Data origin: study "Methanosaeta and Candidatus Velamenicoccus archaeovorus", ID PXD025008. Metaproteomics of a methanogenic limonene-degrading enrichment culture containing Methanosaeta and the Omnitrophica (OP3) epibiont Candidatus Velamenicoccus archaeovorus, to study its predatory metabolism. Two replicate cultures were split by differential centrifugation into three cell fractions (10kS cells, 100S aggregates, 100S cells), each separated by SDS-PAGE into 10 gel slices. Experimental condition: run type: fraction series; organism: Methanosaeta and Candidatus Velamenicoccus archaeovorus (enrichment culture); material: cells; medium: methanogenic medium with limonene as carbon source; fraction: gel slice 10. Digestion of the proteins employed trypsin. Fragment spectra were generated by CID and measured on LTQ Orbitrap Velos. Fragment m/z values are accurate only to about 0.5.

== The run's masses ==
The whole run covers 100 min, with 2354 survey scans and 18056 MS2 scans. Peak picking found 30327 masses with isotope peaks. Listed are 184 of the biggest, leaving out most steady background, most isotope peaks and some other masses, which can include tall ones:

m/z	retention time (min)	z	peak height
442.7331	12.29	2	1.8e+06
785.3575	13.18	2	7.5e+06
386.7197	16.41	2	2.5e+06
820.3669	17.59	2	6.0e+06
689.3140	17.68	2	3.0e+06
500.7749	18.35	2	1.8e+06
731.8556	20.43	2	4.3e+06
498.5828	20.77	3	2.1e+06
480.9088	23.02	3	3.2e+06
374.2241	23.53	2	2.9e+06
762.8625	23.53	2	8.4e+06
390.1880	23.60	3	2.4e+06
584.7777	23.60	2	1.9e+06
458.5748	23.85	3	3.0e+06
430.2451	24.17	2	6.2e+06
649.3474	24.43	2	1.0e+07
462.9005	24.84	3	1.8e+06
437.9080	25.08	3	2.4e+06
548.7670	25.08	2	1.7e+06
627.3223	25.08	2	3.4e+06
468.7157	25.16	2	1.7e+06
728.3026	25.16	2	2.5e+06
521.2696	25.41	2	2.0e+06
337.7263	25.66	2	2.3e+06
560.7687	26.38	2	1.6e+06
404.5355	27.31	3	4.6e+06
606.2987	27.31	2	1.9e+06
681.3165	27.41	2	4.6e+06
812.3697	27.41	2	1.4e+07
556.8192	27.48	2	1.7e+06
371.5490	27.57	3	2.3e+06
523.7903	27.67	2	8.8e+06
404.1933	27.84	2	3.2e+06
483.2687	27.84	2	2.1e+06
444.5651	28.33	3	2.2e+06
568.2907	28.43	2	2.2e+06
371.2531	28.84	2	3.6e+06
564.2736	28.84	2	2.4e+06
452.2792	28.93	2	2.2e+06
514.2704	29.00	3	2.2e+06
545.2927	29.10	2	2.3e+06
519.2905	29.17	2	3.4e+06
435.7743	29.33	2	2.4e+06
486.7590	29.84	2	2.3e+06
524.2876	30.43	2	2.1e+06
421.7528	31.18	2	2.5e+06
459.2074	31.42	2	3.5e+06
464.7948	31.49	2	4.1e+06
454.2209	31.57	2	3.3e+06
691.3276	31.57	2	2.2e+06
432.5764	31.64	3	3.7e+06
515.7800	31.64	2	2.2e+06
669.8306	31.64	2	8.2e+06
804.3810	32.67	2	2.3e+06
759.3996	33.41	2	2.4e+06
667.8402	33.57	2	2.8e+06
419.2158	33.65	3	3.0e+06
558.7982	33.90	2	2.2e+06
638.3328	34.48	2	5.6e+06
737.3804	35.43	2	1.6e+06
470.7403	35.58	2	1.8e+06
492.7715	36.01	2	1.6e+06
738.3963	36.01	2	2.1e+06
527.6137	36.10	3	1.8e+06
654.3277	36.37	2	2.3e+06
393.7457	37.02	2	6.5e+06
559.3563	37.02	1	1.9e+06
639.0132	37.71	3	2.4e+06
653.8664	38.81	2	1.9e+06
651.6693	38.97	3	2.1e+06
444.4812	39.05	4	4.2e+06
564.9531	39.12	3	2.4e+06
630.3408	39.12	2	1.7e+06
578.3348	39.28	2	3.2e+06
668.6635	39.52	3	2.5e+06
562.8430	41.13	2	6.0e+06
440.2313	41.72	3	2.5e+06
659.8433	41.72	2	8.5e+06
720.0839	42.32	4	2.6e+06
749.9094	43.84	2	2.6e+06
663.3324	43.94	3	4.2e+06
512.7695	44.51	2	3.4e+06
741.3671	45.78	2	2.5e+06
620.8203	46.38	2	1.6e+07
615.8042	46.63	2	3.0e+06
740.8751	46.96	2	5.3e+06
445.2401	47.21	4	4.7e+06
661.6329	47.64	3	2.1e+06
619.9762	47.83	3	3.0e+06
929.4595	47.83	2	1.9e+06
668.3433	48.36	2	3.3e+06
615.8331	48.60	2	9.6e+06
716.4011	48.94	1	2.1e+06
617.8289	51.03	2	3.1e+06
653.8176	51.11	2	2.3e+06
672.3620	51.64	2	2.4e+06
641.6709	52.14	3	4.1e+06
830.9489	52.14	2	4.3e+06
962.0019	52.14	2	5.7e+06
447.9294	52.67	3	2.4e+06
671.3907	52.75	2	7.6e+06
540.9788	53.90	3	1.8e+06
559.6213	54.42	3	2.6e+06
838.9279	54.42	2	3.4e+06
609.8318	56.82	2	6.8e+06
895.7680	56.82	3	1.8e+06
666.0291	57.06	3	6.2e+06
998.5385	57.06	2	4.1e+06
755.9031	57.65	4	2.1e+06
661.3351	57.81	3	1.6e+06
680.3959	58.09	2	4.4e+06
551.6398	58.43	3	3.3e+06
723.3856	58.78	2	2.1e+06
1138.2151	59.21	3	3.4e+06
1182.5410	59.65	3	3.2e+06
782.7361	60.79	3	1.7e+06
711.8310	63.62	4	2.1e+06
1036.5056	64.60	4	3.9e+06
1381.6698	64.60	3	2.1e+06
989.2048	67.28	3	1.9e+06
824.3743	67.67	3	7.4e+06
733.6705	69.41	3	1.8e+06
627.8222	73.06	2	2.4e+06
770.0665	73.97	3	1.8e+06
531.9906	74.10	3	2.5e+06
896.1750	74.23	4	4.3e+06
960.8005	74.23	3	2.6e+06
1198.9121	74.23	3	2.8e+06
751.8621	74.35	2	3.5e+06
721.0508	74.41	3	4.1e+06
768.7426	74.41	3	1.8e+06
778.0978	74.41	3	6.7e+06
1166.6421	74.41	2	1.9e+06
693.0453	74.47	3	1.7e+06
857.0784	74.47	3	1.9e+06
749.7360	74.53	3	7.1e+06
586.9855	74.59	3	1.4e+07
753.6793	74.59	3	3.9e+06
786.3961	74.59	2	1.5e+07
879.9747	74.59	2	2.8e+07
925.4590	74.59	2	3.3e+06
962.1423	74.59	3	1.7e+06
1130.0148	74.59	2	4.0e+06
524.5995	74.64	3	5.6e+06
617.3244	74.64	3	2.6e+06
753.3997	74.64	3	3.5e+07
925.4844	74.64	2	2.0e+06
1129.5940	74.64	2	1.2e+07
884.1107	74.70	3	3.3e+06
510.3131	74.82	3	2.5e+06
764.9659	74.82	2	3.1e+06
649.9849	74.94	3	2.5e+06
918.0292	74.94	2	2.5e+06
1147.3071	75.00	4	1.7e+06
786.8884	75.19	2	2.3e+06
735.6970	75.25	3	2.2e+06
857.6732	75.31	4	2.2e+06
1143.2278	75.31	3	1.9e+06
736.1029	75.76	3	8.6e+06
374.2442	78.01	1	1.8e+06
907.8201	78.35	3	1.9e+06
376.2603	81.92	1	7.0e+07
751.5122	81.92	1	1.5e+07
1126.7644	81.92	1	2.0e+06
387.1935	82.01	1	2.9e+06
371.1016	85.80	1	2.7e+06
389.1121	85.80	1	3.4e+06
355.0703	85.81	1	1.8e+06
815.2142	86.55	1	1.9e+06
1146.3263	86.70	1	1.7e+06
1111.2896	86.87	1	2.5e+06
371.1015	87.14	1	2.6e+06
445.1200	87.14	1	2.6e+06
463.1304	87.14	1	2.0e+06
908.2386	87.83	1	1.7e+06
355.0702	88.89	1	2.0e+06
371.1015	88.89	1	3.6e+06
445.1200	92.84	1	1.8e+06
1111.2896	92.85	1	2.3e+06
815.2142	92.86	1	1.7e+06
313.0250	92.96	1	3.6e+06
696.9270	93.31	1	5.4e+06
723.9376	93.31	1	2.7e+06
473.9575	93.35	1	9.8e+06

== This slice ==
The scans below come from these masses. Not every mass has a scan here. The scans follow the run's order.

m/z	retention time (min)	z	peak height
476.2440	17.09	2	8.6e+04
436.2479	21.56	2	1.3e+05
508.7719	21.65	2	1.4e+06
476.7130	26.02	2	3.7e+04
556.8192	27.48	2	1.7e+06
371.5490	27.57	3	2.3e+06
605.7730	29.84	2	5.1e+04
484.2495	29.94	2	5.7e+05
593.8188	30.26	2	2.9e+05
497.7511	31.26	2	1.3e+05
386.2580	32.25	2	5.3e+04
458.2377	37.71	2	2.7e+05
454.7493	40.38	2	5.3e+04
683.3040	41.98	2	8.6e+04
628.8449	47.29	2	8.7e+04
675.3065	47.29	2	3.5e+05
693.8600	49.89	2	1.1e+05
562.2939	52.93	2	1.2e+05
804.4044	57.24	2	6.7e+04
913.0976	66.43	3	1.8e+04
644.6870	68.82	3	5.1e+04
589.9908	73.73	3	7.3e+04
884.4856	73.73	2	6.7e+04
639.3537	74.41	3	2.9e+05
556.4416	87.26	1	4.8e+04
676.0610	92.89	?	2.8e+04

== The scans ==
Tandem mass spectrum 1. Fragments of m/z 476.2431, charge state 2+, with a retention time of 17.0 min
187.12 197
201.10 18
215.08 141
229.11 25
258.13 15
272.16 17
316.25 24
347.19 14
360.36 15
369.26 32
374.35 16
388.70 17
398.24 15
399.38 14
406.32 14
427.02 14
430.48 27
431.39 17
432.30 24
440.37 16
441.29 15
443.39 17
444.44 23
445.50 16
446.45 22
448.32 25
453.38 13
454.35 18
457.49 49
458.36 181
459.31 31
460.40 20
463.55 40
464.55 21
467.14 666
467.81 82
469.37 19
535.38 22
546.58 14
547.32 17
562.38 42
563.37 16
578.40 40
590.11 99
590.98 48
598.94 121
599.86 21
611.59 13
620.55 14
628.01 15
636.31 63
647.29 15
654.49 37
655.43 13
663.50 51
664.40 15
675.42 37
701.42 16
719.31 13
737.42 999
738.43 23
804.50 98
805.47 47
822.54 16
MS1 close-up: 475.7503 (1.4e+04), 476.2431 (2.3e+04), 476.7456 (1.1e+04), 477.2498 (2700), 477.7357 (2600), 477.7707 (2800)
Fragment annotation:
  535.38 y4
  636.31 y5
  737.42 y6
  369.26 y6++
  215.08 b2
  316.25 b3
  805.47 b7
  187.12 a2
  467.14 precursor-H2O++
  738.43 y6 isotope
Match: TITTEMQK (fair, 65%); else none of these (speculative, 35%)

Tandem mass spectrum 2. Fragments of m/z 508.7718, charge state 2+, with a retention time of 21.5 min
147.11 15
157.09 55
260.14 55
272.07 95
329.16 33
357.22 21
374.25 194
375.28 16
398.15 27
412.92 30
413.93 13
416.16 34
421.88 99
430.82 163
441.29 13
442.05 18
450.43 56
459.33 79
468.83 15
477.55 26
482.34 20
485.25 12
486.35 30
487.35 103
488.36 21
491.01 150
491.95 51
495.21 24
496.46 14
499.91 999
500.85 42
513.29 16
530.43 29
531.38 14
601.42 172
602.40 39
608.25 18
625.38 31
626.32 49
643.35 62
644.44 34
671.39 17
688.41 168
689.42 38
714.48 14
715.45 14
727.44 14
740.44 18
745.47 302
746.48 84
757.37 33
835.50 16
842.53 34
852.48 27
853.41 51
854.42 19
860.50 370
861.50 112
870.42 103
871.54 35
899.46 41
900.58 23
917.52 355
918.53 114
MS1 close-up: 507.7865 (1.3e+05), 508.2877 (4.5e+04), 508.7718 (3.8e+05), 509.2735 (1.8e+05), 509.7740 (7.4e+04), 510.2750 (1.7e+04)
Fragment annotation:
  147.11 y1
  260.14 y2
  374.25 y3
  487.35 y4
  601.42 y5
  688.41 y6
  745.47 y7
  860.50 y8
  430.82 y8++
  917.52 y9
  459.33 y9++
  157.09 b2
  272.07 b3
  329.16 b4
  416.16 b5
  643.35 b7
  757.37 b8
  870.42 b9
  357.22 y3-NH3
  421.88 y8-H2O++
  899.46 y9-H2O
  398.15 b5-H2O
  625.38 b7-H2O
  626.32 b7-NH3
  852.48 b9-H2O
  853.41 b9-NH3
  499.91 precursor-H2O++
  375.28 y3 isotope
  488.36 y4 isotope
  602.40 y5 isotope
  644.44 b7 isotope
  689.42 y6 isotope
  746.48 y7 isotope
  854.42 b9-NH3 isotope
  861.50 y8 isotope
  871.54 b9 isotope
  900.58 y9-H2O isotope
  918.53 y9 isotope
Match: VGDGSNINIK (firm, 99%)

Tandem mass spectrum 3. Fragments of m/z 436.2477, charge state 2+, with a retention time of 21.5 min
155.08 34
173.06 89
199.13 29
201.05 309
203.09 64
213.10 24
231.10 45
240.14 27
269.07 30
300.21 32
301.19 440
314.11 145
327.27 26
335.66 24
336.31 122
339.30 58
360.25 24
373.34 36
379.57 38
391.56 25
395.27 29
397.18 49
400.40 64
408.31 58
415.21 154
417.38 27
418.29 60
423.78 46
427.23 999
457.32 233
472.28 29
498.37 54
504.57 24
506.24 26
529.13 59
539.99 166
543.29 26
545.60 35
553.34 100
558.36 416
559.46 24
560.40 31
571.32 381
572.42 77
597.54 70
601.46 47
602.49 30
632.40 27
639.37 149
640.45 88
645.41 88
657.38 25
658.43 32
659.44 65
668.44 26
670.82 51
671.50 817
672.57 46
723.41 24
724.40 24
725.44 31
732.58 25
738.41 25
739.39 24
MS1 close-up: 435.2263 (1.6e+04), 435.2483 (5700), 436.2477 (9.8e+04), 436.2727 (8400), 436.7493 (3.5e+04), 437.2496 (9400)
Fragment annotation:
  301.19 y3
  457.32 y5
  558.36 y6
  671.50 y7
  336.31 y7++
  201.05 b2
  314.11 b3
  415.21 b4
  472.28 b5
  571.32 b6
  668.44 b7
  725.44 b8
  397.18 b4-H2O
  553.34 b6-H2O
  173.06 a2
  427.23 precursor-H2O++
  559.46 y6 isotope
  572.42 b6 isotope
  672.57 y7 isotope
Match: AELTGVPGK (firm, 99%)

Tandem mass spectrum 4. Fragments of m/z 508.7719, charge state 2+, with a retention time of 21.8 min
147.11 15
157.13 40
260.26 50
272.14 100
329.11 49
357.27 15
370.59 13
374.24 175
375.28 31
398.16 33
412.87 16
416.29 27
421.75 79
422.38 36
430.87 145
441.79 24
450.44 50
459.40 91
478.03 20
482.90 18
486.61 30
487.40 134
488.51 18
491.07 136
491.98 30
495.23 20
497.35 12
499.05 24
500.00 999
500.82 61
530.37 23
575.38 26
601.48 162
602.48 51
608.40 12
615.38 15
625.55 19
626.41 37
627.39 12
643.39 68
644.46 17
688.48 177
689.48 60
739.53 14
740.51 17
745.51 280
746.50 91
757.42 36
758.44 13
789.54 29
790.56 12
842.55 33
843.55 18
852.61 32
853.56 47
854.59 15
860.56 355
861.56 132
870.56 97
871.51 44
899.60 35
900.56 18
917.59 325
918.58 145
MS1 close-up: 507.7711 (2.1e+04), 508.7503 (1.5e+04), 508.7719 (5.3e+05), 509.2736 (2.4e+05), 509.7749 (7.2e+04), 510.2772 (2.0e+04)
Same precursor as scan 2 and at about the same time. Recurring here: that scan's y4, y5, y6, y7, y8, y8++, y9 and y9++.
Fragment annotation:
  260.26 y2
  374.24 y3
  487.40 y4
  601.48 y5
  688.48 y6
  745.51 y7
  860.56 y8
  430.87 y8++
  917.59 y9
  459.40 y9++
  157.13 b2
  272.14 b3
  329.11 b4
  416.29 b5
  530.37 b6
  643.39 b7
  757.42 b8
  870.56 b9
  899.60 y9-H2O
  398.16 b5-H2O
  626.41 b7-NH3
  852.61 b9-H2O
  853.56 b9-NH3
  500.00 precursor-H2O++
  375.28 y3 isotope
  488.51 y4 isotope
  602.48 y5 isotope
  627.39 b7-NH3 isotope
  644.46 b7 isotope
  689.48 y6 isotope
  746.50 y7 isotope
  758.44 b8 isotope
  854.59 b9-NH3 isotope
  861.56 y8 isotope
  871.51 b9 isotope
  918.58 y9 isotope
Match: VGDGSNINIK (firm, 99%)

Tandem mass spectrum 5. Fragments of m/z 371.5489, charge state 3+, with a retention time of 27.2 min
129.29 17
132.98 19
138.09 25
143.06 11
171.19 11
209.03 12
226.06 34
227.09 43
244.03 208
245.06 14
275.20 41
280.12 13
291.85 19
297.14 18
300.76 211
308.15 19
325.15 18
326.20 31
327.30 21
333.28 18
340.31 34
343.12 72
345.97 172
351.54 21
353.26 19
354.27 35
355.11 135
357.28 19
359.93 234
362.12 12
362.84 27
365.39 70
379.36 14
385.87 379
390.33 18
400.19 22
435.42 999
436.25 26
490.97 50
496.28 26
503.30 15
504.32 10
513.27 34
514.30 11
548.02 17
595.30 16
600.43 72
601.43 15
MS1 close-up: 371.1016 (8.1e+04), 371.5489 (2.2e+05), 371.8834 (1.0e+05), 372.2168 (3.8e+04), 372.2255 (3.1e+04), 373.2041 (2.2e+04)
Fragment annotation:
  275.20 y2
  138.09 y2++
  600.43 y5
  300.76 y5++
  385.87 y7++
  435.42 y8++
  244.03 b2
  343.12 b3
  400.19 b4
  513.27 b5
  226.06 b2-H2O
  227.09 b2-NH3
  326.20 b3-NH3
  496.28 b5-NH3
  514.30 b5 isotope
  601.43 y5 isotope
Match: DQVGIPLDKK (firm, 99%)

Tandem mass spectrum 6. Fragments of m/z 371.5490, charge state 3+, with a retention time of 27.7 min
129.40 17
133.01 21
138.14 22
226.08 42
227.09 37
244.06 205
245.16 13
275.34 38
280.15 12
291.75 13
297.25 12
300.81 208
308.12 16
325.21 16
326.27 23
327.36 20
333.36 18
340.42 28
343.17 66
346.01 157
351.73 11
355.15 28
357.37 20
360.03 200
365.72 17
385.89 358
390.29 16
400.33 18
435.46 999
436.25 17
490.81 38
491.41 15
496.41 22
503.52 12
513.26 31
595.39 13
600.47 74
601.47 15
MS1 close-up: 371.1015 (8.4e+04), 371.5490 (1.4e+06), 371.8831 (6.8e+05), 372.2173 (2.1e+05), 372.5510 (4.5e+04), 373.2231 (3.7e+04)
The same precursor as scan 5 and at about the same time. Recurring here: scan 5's b3, b5, y2, y2++, y5, y5++, y7++ and y8++.
Fragment annotation:
  275.34 y2
  138.14 y2++
  600.47 y5
  300.81 y5++
  385.89 y7++
  435.46 y8++
  244.06 b2
  343.17 b3
  513.26 b5
  226.08 b2-H2O
  326.27 b3-NH3
  601.47 y5 isotope
Match: DQVGIPLDKK (firm, 99%)

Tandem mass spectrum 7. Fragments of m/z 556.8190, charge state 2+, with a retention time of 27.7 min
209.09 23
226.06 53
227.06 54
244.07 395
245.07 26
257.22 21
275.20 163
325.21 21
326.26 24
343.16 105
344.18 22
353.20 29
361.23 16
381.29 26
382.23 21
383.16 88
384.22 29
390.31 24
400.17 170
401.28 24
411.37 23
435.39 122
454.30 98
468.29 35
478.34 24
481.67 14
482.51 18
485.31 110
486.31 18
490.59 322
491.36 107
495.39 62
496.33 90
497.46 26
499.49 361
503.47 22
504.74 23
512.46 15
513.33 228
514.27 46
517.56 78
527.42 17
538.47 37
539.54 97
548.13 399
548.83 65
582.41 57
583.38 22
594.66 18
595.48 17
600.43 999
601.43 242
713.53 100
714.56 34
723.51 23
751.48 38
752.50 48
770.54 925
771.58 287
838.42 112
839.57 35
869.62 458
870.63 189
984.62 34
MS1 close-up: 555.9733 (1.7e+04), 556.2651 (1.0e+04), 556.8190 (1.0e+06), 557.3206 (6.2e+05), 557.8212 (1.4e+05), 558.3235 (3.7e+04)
The same neutral mass as scan 5, in a different charge state and at about the same time. Recurring here: that scan's b2, b3, b4, b5, y2, y5 and y8++.
Fragment annotation:
  275.20 y2
  390.31 y3
  503.47 y4
  600.43 y5
  713.53 y6
  770.54 y7
  869.62 y8
  435.39 y8++
  499.49 y9++
  244.07 b2
  343.16 b3
  400.17 b4
  513.33 b5
  723.51 b7
  838.42 b8
  257.22 y2-H2O
  752.50 y7-H2O
  226.06 b2-H2O
  227.06 b2-NH3
  325.21 b3-H2O
  326.26 b3-NH3
  383.16 b4-NH3
  495.39 b5-H2O
  496.33 b5-NH3
  485.31 y4-H2O or a5
  548.13 precursor-H2O++
  384.22 b4-NH3 isotope
  401.28 b4 isotope
  497.46 b5-NH3 isotope
  514.27 b5 isotope
  601.43 y5 isotope
  714.56 y6 isotope
  771.58 y7 isotope
  839.57 b8 isotope
  870.63 y8 isotope
Match: DQVGIPLDKK (firm, 99%)

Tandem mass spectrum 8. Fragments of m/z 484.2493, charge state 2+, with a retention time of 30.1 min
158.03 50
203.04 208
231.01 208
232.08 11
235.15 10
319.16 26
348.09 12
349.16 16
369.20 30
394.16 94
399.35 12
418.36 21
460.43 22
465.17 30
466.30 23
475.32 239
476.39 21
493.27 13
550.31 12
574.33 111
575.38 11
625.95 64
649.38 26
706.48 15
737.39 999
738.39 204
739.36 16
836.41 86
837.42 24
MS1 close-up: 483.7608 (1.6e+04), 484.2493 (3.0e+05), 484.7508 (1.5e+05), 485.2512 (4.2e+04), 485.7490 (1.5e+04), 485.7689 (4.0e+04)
Fragment annotation:
  319.16 y3
  418.36 y4
  574.33 y6
  737.39 y7
  369.20 y7++
  836.41 y8
  231.01 b2
  394.16 b3
  493.27 b4
  550.31 b5
  649.38 b6
  203.04 a2
  465.17 a4
  575.38 y6 isotope
  738.39 y7 isotope
  837.42 y8 isotope
Match: MVYVGVGDK (firm, 99%)

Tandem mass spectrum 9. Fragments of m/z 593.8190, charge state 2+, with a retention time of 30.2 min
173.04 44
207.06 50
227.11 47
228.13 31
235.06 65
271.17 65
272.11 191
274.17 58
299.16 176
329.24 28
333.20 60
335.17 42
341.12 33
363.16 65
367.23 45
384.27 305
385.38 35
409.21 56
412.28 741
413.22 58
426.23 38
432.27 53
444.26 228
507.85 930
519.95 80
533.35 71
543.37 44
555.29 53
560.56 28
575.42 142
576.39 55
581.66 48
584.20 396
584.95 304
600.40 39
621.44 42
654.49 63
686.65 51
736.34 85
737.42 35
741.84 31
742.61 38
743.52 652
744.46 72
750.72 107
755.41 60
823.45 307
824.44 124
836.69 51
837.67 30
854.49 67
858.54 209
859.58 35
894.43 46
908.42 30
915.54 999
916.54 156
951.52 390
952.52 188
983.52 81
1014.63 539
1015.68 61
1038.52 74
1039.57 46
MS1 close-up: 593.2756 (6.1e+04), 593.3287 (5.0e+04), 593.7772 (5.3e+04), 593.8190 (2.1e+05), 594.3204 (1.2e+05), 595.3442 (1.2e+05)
Fragment annotation:
  333.20 y3
  432.27 y4
  533.35 y5
  743.52 y7
  858.54 y8
  915.54 y9
  1014.63 y10
  507.85 y10++
  543.37 y11++
  173.04 b2
  272.11 b3
  329.24 b4
  444.26 b5
  654.49 b7
  755.41 b8
  854.49 b9
  983.52 b10
  426.23 b5-H2O
  584.95 precursor-H2O++
  744.46 y7 isotope
  859.58 y8 isotope
  916.54 y9 isotope
  1015.68 y10 isotope
Match: TAVGDPITVEGK (firm, 99%)

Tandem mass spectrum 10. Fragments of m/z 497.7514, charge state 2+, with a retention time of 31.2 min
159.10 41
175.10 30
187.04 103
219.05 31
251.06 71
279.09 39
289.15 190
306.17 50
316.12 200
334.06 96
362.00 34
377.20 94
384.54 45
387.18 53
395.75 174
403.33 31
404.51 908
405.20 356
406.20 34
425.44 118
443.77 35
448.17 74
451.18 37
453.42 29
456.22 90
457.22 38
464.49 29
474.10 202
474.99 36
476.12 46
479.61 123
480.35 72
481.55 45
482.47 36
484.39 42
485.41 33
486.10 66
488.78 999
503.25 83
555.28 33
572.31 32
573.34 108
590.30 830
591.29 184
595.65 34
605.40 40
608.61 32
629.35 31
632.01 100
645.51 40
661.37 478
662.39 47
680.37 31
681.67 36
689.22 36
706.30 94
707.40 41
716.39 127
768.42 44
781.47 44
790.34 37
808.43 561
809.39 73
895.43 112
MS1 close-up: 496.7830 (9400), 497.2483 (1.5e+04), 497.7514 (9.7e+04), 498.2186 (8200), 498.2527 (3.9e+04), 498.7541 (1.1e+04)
Fragment annotation:
  175.10 y1
  289.15 y3
  503.25 y5
  590.30 y6
  661.37 y7
  808.43 y8
  404.51 y8++
  895.43 y9
  448.17 y9++
  187.04 b2
  334.06 b3
  405.20 b4
  706.30 b7
  572.31 y6-H2O
  790.34 y8-H2O
  395.75 y8-H2O++
  316.12 b3-H2O
  573.34 b6-H2O
  159.10 a2
  306.17 a3
  377.20 a4
  488.78 precursor-H2O++
  406.20 b4 isotope
  662.39 y7 isotope
  707.40 b7 isotope
  809.39 y8 isotope
Match: VSFASVDGGR (firm, 99%)

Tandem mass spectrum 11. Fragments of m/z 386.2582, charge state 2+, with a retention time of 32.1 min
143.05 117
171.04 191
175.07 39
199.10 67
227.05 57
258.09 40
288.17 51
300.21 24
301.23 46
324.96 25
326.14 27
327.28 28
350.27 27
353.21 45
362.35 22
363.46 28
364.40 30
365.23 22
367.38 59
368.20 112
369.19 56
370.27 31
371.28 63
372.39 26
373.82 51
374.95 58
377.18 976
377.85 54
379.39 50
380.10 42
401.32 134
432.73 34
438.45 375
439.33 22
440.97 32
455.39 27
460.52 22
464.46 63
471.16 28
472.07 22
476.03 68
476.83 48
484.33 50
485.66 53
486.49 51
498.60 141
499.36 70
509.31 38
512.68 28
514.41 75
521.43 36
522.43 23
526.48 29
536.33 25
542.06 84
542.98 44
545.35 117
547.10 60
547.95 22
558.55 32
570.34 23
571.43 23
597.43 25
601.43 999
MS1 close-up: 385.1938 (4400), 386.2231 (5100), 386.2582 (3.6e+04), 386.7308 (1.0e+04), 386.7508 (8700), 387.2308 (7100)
Fragment annotation:
  175.07 y1
  288.17 y2
  401.32 y3
  514.41 y4
  601.43 y5
  171.04 b2
  371.28 b4
  484.33 b5
  597.43 b6
  353.21 b4-H2O
  143.05 a2
  377.18 precursor-H2O++
Match: AVSIIIR (firm, 98%)

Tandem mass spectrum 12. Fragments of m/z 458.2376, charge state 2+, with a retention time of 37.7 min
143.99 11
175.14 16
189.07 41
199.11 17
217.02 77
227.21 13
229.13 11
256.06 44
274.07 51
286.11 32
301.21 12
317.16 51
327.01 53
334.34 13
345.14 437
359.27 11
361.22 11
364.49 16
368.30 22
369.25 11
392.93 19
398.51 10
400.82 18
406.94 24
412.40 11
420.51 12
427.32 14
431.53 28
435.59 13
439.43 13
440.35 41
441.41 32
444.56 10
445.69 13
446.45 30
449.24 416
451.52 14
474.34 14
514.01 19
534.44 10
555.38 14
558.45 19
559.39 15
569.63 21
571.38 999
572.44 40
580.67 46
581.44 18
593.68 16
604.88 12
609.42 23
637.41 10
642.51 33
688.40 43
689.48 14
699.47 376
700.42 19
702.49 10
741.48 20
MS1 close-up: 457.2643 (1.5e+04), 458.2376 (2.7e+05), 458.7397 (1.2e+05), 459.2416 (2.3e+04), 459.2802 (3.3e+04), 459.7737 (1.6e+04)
Fragment annotation:
  571.38 y4
  642.51 y5
  699.47 y6
  217.02 b2
  274.07 b3
  345.14 b4
  256.06 b3-H2O
  189.07 a2
  317.16 a4
  449.24 precursor-H2O++
  572.44 y4 isotope
  700.42 y6 isotope
Match: DTGAPLWR (firm, 99%)

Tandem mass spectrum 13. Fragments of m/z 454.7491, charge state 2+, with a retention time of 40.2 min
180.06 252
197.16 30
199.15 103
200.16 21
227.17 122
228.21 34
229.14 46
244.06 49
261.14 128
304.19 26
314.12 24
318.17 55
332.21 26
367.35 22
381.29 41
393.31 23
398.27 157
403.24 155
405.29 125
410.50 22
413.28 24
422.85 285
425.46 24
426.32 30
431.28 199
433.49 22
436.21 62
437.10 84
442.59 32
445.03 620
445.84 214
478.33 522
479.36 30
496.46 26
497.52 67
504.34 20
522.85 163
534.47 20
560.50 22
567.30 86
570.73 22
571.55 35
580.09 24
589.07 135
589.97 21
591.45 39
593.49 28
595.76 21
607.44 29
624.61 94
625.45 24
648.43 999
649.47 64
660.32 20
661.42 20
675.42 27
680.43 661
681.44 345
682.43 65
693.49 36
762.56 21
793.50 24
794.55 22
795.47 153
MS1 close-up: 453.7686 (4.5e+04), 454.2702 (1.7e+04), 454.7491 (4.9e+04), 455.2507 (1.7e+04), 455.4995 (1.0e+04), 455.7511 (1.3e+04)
Fragment annotation:
  381.29 y3
  478.33 y4
  591.45 y5
  648.43 y6
  795.47 y7
  398.27 y7++
  261.14 b2
  318.17 b3
  431.28 b4
  675.42 b6
  762.56 b7
  413.28 b4-H2O
  403.24 a4
  479.36 y4 isotope
  649.47 y6 isotope
Match: LM[Oxidation]GIPFSK (firm, 99%)

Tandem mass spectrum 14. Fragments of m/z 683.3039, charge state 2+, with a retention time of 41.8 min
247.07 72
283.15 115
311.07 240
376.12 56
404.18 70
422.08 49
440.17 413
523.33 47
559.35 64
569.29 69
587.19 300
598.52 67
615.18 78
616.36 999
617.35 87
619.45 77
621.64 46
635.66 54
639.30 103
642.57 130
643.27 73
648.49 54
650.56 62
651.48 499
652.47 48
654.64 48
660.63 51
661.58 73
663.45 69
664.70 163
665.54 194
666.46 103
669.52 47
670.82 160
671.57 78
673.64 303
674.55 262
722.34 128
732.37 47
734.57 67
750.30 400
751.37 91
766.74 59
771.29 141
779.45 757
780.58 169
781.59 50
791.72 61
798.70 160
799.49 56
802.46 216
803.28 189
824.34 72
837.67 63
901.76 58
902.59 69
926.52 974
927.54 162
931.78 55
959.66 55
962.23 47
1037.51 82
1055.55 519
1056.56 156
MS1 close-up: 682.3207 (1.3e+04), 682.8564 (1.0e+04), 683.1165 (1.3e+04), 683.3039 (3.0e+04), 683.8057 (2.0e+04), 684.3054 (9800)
Fragment annotation:
  404.18 y4
  616.36 y6
  779.45 y7
  926.52 y8
  1055.55 y9
  311.07 b2
  440.17 b3
  587.19 b4
  750.30 b5
  1037.51 y9-H2O
  422.08 b3-H2O
  569.29 b4-H2O
  732.37 b5-H2O
  283.15 a2
  722.34 a5
  617.35 y6 isotope
  751.37 b5 isotope
  780.58 y7 isotope
  927.54 y8 isotope
  1056.56 y9 isotope
Match: M[Oxidation]YEFYPDGTVK (firm, 99%)

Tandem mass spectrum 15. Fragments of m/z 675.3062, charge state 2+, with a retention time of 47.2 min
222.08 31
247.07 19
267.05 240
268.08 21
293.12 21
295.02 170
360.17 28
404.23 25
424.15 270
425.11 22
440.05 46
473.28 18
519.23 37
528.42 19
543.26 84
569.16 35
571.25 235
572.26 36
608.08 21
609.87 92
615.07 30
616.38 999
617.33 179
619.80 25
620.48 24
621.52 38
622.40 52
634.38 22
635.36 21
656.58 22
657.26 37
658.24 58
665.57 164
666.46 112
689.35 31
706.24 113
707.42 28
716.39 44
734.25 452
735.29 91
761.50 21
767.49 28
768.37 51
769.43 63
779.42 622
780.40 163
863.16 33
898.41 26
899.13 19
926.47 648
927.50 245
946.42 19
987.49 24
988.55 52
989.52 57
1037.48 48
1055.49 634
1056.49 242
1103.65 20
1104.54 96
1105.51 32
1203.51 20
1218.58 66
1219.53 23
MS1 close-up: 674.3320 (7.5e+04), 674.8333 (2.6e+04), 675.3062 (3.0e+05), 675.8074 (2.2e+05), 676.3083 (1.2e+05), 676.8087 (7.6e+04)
Against scan 14, this peptide measures about 16.00 Da lighter. Shared peaks include scan 14's y4, y6, y7, y8 and y9. Moved by the same mass: scan 14's b2 to 295.02, b3 to 424.15, b4 to 571.25, b5 to 734.25.
Fragment annotation:
  404.23 y4
  616.38 y6
  779.42 y7
  926.47 y8
  1055.49 y9
  1218.58 y10
  609.87 y10++
  295.02 b2
  424.15 b3
  571.25 b4
  734.25 b5
  946.42 b7
  1104.54 b9
  1203.51 b10
  1037.48 y9-H2O
  716.39 b5-H2O
  267.05 a2
  543.26 a4
  706.24 a5
  425.11 b3 isotope
  572.26 b4 isotope
  617.33 y6 isotope
  735.29 b5 isotope
  780.40 y7 isotope
  927.50 y8 isotope
  1056.49 y9 isotope
  1105.51 b9 isotope
  1219.53 y10 isotope
Match: MYEFYPDGTVK (firm, 99%)

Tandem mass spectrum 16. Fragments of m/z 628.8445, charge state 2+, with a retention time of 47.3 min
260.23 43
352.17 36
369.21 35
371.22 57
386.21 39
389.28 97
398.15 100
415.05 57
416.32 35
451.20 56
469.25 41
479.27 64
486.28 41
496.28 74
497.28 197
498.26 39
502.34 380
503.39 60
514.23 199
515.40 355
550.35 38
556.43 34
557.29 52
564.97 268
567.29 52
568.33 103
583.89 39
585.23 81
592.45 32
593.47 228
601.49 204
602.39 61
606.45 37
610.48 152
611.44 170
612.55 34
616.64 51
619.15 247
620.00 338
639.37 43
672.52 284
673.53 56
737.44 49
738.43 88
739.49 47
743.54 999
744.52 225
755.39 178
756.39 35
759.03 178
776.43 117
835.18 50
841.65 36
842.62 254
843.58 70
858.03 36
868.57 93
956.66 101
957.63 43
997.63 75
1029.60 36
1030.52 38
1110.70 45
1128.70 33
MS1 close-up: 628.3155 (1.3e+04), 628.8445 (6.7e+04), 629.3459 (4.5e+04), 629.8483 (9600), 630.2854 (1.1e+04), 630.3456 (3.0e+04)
Fragment annotation:
  260.23 y2
  389.28 y3
  502.34 y4
  601.49 y5
  672.52 y6
  743.54 y7
  842.62 y8
  956.66 y9
  1128.70 y11
  564.97 y11++
  593.47 y12++
  514.23 b6
  585.23 b7
  755.39 b9
  868.57 b10
  997.63 b11
  371.22 y3-H2O
  398.15 b5-NH3
  496.28 b6-H2O
  497.28 b6-NH3
  567.29 b7-H2O
  568.33 b7-NH3
  639.37 b8-NH3
  737.44 b9-H2O
  738.43 b9-NH3
  486.28 a6
  557.29 a7
  620.00 precursor-H2O++
  498.26 b6-NH3 isotope
  503.39 y4 isotope
  602.39 y5 isotope
  673.53 y6 isotope
  739.49 b9-NH3 isotope
  744.52 y7 isotope
  756.39 b9 isotope
  843.58 y8 isotope
  957.63 y9 isotope
Match: AGDGNVAAVLELK (firm, 99%)

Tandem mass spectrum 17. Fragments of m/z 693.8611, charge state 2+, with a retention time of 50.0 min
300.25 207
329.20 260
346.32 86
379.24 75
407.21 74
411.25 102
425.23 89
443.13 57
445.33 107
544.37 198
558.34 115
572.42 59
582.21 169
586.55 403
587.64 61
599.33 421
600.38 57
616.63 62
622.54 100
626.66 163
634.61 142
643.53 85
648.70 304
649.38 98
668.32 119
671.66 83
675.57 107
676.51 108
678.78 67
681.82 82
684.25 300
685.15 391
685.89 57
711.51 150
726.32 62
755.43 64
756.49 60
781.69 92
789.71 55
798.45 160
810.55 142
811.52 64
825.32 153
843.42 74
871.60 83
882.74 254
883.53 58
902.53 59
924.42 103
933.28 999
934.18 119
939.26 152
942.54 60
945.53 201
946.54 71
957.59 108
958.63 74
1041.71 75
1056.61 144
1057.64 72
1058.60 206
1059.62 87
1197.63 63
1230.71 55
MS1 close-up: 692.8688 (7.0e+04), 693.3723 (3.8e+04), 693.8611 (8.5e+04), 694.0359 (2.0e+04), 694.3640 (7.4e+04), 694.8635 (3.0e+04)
Fragment annotation: no ion series assigned
Match: unknown

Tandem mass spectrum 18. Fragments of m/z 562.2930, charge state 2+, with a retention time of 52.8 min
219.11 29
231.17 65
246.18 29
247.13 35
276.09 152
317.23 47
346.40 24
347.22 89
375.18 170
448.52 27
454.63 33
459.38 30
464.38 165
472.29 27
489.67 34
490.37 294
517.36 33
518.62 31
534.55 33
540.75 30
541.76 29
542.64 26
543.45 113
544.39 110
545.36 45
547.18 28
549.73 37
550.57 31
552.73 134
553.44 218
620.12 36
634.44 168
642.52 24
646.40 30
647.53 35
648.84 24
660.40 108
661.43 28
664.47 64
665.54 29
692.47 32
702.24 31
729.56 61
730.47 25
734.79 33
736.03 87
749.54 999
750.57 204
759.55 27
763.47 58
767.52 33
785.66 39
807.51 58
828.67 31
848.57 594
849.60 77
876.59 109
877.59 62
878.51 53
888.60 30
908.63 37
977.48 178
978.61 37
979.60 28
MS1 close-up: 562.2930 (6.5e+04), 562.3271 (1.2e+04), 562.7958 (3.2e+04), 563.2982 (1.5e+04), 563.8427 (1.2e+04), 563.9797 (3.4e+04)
Fragment annotation:
  246.18 y2
  317.23 y3
  464.38 y4
  634.44 y6
  749.54 y7
  848.57 y8
  276.09 b3
  375.18 b4
  660.40 b7
  807.51 b8
  878.51 b9
  977.48 b10
  472.29 b5-H2O
  543.45 b6-H2O
  347.22 a4
  490.37 b5 or y9++
  553.44 precursor-H2O++
  661.43 b7 isotope
  750.57 y7 isotope
  849.60 y8 isotope
  978.61 b10 isotope
Match: SGMVDAVFAVK (firm, 99%)

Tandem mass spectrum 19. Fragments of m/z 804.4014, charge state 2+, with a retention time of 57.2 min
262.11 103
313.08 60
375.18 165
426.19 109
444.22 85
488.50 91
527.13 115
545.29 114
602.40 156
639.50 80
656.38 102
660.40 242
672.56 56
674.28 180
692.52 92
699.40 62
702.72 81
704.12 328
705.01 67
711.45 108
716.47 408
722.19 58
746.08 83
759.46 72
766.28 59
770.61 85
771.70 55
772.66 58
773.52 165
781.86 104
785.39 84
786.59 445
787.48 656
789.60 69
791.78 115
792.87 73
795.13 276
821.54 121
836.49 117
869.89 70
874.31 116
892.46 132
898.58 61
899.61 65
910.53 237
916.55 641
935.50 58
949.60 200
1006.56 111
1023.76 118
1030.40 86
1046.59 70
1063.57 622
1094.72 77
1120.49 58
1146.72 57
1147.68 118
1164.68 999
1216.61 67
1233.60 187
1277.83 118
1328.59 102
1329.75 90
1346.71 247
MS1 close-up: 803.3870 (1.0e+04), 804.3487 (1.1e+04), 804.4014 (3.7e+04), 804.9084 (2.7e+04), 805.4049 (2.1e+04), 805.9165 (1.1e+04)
Fragment annotation:
  262.11 y2
  375.18 y3
  488.50 y4
  602.40 y5
  716.47 y6
  787.48 y7
  916.55 y8
  1063.57 y9
  1164.68 y10
  1277.83 y11
  639.50 y11++
  711.45 y13++
  444.22 b5
  545.29 b6
  692.52 b7
  821.54 b8
  892.46 b9
  1006.56 b10
  1120.49 b11
  1233.60 b12
  1346.71 b13
  699.40 y6-NH3
  898.58 y8-H2O
  899.61 y8-NH3
  1046.59 y9-NH3
  1146.72 y10-H2O
  1147.68 y10-NH3
  313.08 b4-H2O
  426.19 b5-H2O
  1216.61 b12-NH3
Match: DAGSITFEANNLISR (firm, 99%)

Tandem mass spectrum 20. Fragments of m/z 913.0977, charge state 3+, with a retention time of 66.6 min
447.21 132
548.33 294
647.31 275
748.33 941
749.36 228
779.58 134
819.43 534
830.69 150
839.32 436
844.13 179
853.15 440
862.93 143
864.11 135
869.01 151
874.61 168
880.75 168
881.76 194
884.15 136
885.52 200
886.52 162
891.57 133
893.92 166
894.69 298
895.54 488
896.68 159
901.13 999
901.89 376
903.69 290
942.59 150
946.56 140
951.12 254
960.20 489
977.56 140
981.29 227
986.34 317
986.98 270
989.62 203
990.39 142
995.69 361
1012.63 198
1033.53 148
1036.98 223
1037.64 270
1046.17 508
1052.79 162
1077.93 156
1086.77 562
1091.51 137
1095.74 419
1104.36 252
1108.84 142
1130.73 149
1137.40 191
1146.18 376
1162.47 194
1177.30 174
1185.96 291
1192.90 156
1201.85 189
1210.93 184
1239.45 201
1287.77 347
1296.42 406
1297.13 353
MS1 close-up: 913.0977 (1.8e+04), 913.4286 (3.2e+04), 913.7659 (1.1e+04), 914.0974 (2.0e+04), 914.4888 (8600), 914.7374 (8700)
Fragment annotation:
  447.21 y4
  548.33 y5
  647.31 y6
  748.33 y7
  819.43 y8
  1033.53 y10
  1162.47 y11
  1185.96 y21++
  853.15 b14++
  960.20 b16++
  995.69 b17++
  1046.17 b18++
  1095.74 b19++
  1146.18 b20++
  1210.93 b21++
  1239.45 b22++
  1296.42 b23++
  951.12 b16-H2O++
  1104.36 b9 or y20++
  749.36 y7 isotope
Match: GFYYDLDDDIKTEELTATVTEGNK (firm, 99%)

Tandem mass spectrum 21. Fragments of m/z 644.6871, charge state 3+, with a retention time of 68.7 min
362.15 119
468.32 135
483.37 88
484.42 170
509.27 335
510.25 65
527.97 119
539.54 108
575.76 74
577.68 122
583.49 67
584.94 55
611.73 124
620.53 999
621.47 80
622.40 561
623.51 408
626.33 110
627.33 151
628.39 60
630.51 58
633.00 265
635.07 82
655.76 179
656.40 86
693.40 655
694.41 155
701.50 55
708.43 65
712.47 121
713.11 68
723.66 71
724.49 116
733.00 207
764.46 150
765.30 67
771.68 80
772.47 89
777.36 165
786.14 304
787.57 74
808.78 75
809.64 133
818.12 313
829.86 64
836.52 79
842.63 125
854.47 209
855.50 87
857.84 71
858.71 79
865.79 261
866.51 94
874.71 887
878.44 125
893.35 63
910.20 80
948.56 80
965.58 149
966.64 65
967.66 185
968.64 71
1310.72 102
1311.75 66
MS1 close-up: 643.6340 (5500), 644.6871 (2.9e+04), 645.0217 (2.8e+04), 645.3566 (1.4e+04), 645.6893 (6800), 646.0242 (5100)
Fragment annotation:
  362.15 y3
  509.27 y4
  622.40 y5
  693.40 y6
  764.46 y7
  878.44 y8
  965.58 y9
  483.37 y9++
  733.00 y14++
  818.12 y16++
  874.71 y17++
  910.20 y18++
  468.32 b5
  854.47 b9
  967.66 b10
  484.42 b10++
  527.97 b11++
  584.94 b12++
  620.53 b13++
  1310.72 b14
  655.76 b14++
  712.47 b15++
  786.14 b16++
  948.56 y9-NH3
  836.52 b9-H2O
  539.54 b6 or y10++
  510.25 y4 isotope
  694.41 y6 isotope
  765.30 y7 isotope
  855.50 b9 isotope
  966.64 y9 isotope
  968.64 b10 isotope
  1311.75 b14 isotope
Match: IALGLADSLLSNAAIM[Oxidation]SQK (firm, 99%)

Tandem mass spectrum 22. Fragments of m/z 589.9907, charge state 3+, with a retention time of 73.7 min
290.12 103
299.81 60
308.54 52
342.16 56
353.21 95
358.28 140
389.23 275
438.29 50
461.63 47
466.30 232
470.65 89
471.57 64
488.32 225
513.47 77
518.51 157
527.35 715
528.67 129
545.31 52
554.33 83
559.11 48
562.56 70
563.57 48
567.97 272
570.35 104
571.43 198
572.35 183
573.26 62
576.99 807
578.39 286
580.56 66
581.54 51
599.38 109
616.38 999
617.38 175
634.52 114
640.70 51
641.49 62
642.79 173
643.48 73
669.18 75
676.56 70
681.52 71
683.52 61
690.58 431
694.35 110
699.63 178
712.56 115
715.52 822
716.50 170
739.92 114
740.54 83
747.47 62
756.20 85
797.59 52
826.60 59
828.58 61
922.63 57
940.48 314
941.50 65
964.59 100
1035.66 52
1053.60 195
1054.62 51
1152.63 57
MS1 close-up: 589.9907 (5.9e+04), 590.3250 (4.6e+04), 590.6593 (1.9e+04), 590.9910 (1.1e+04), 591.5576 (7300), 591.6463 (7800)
Fragment annotation:
  290.12 y2
  389.23 y3
  488.32 y4
  616.38 y5
  715.52 y6
  358.28 y6++
  828.58 y7
  528.67 y9++
  642.79 y11++
  699.63 y12++
  756.20 y13++
  599.38 b5
  712.56 b6
  826.60 b7
  940.48 b8
  470.65 b8++
  1053.60 b9
  527.35 b9++
  1152.63 b10
  576.99 b10++
  690.58 b12++
  739.92 b13++
  797.59 b14++
  353.21 b3-H2O
  466.30 b4-H2O
  694.35 b6-H2O
  1035.66 b9-H2O
  518.51 b9-H2O++
  567.97 b10-H2O++
  681.52 b12-H2O++
  617.38 y5 isotope
  716.50 y6 isotope
  941.50 b8 isotope
  1054.62 b9 isotope
Match: EQIIDINNLVQVVDR (firm, 99%)

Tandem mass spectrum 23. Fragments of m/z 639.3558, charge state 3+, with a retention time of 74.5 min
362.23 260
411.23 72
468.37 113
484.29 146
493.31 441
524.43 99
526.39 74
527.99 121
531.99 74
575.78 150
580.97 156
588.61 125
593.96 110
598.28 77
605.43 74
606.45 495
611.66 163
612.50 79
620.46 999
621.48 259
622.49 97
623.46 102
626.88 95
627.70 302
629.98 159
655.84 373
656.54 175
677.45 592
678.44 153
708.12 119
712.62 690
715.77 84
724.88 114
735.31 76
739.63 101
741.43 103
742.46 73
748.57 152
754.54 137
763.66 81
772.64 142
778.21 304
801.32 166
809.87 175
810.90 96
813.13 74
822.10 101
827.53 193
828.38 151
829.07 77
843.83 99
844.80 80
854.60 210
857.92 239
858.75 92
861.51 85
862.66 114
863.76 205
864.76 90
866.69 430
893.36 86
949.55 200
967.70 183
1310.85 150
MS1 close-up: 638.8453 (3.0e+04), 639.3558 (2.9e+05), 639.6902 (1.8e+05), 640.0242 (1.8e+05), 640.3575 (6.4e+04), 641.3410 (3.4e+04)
Against scan 21, the neutral mass is about 15.99 Da lighter. Recurring here: scan 21's b10, b10++, b11++, b13++, b14, b14++, b15++ and y3. Shifted by that mass, divided by the ion's charge: scan 21's b16++ to 778.21, y4 to 493.31, y5 to 606.45, y6 to 677.45, y7 to 748.57.
Fragment annotation:
  362.23 y3
  493.31 y4
  606.45 y5
  677.45 y6
  748.57 y7
  862.66 y8
  949.55 y9
  531.99 y10++
  588.61 y11++
  724.88 y14++
  809.87 y16++
  866.69 y17++
  468.37 b5
  741.43 b8
  854.60 b9
  967.70 b10
  484.29 b10++
  527.99 b11++
  620.46 b13++
  1310.85 b14
  655.84 b14++
  712.62 b15++
  778.21 b16++
  772.64 y15-H2O++
  611.66 b13-H2O++
  678.44 y6 isotope
Match: IALGLADSLLSNAAIMSQK (firm, 99%)

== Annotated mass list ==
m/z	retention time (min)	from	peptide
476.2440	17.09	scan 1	TITTEMQK (uncertain)
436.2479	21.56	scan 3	AELTGVPGK
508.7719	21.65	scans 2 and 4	VGDGSNINIK
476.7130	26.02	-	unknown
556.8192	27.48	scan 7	DQVGIPLDKK
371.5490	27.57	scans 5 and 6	DQVGIPLDKK
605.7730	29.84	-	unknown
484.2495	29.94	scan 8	MVYVGVGDK
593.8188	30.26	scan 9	TAVGDPITVEGK
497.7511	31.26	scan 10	VSFASVDGGR
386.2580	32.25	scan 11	AVSIIIR
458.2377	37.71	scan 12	DTGAPLWR
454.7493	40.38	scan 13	LM[Oxidation]GIPFSK
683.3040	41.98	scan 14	M[Oxidation]YEFYPDGTVK
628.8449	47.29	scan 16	AGDGNVAAVLELK
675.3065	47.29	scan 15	MYEFYPDGTVK
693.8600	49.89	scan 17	unknown
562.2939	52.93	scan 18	SGMVDAVFAVK
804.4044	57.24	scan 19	DAGSITFEANNLISR
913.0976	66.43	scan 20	GFYYDLDDDIKTEELTATVTEGNK
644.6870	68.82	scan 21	IALGLADSLLSNAAIM[Oxidation]SQK
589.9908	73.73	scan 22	EQIIDINNLVQVVDR
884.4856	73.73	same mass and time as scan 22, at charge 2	EQIIDINNLVQVVDR
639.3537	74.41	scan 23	IALGLADSLLSNAAIMSQK
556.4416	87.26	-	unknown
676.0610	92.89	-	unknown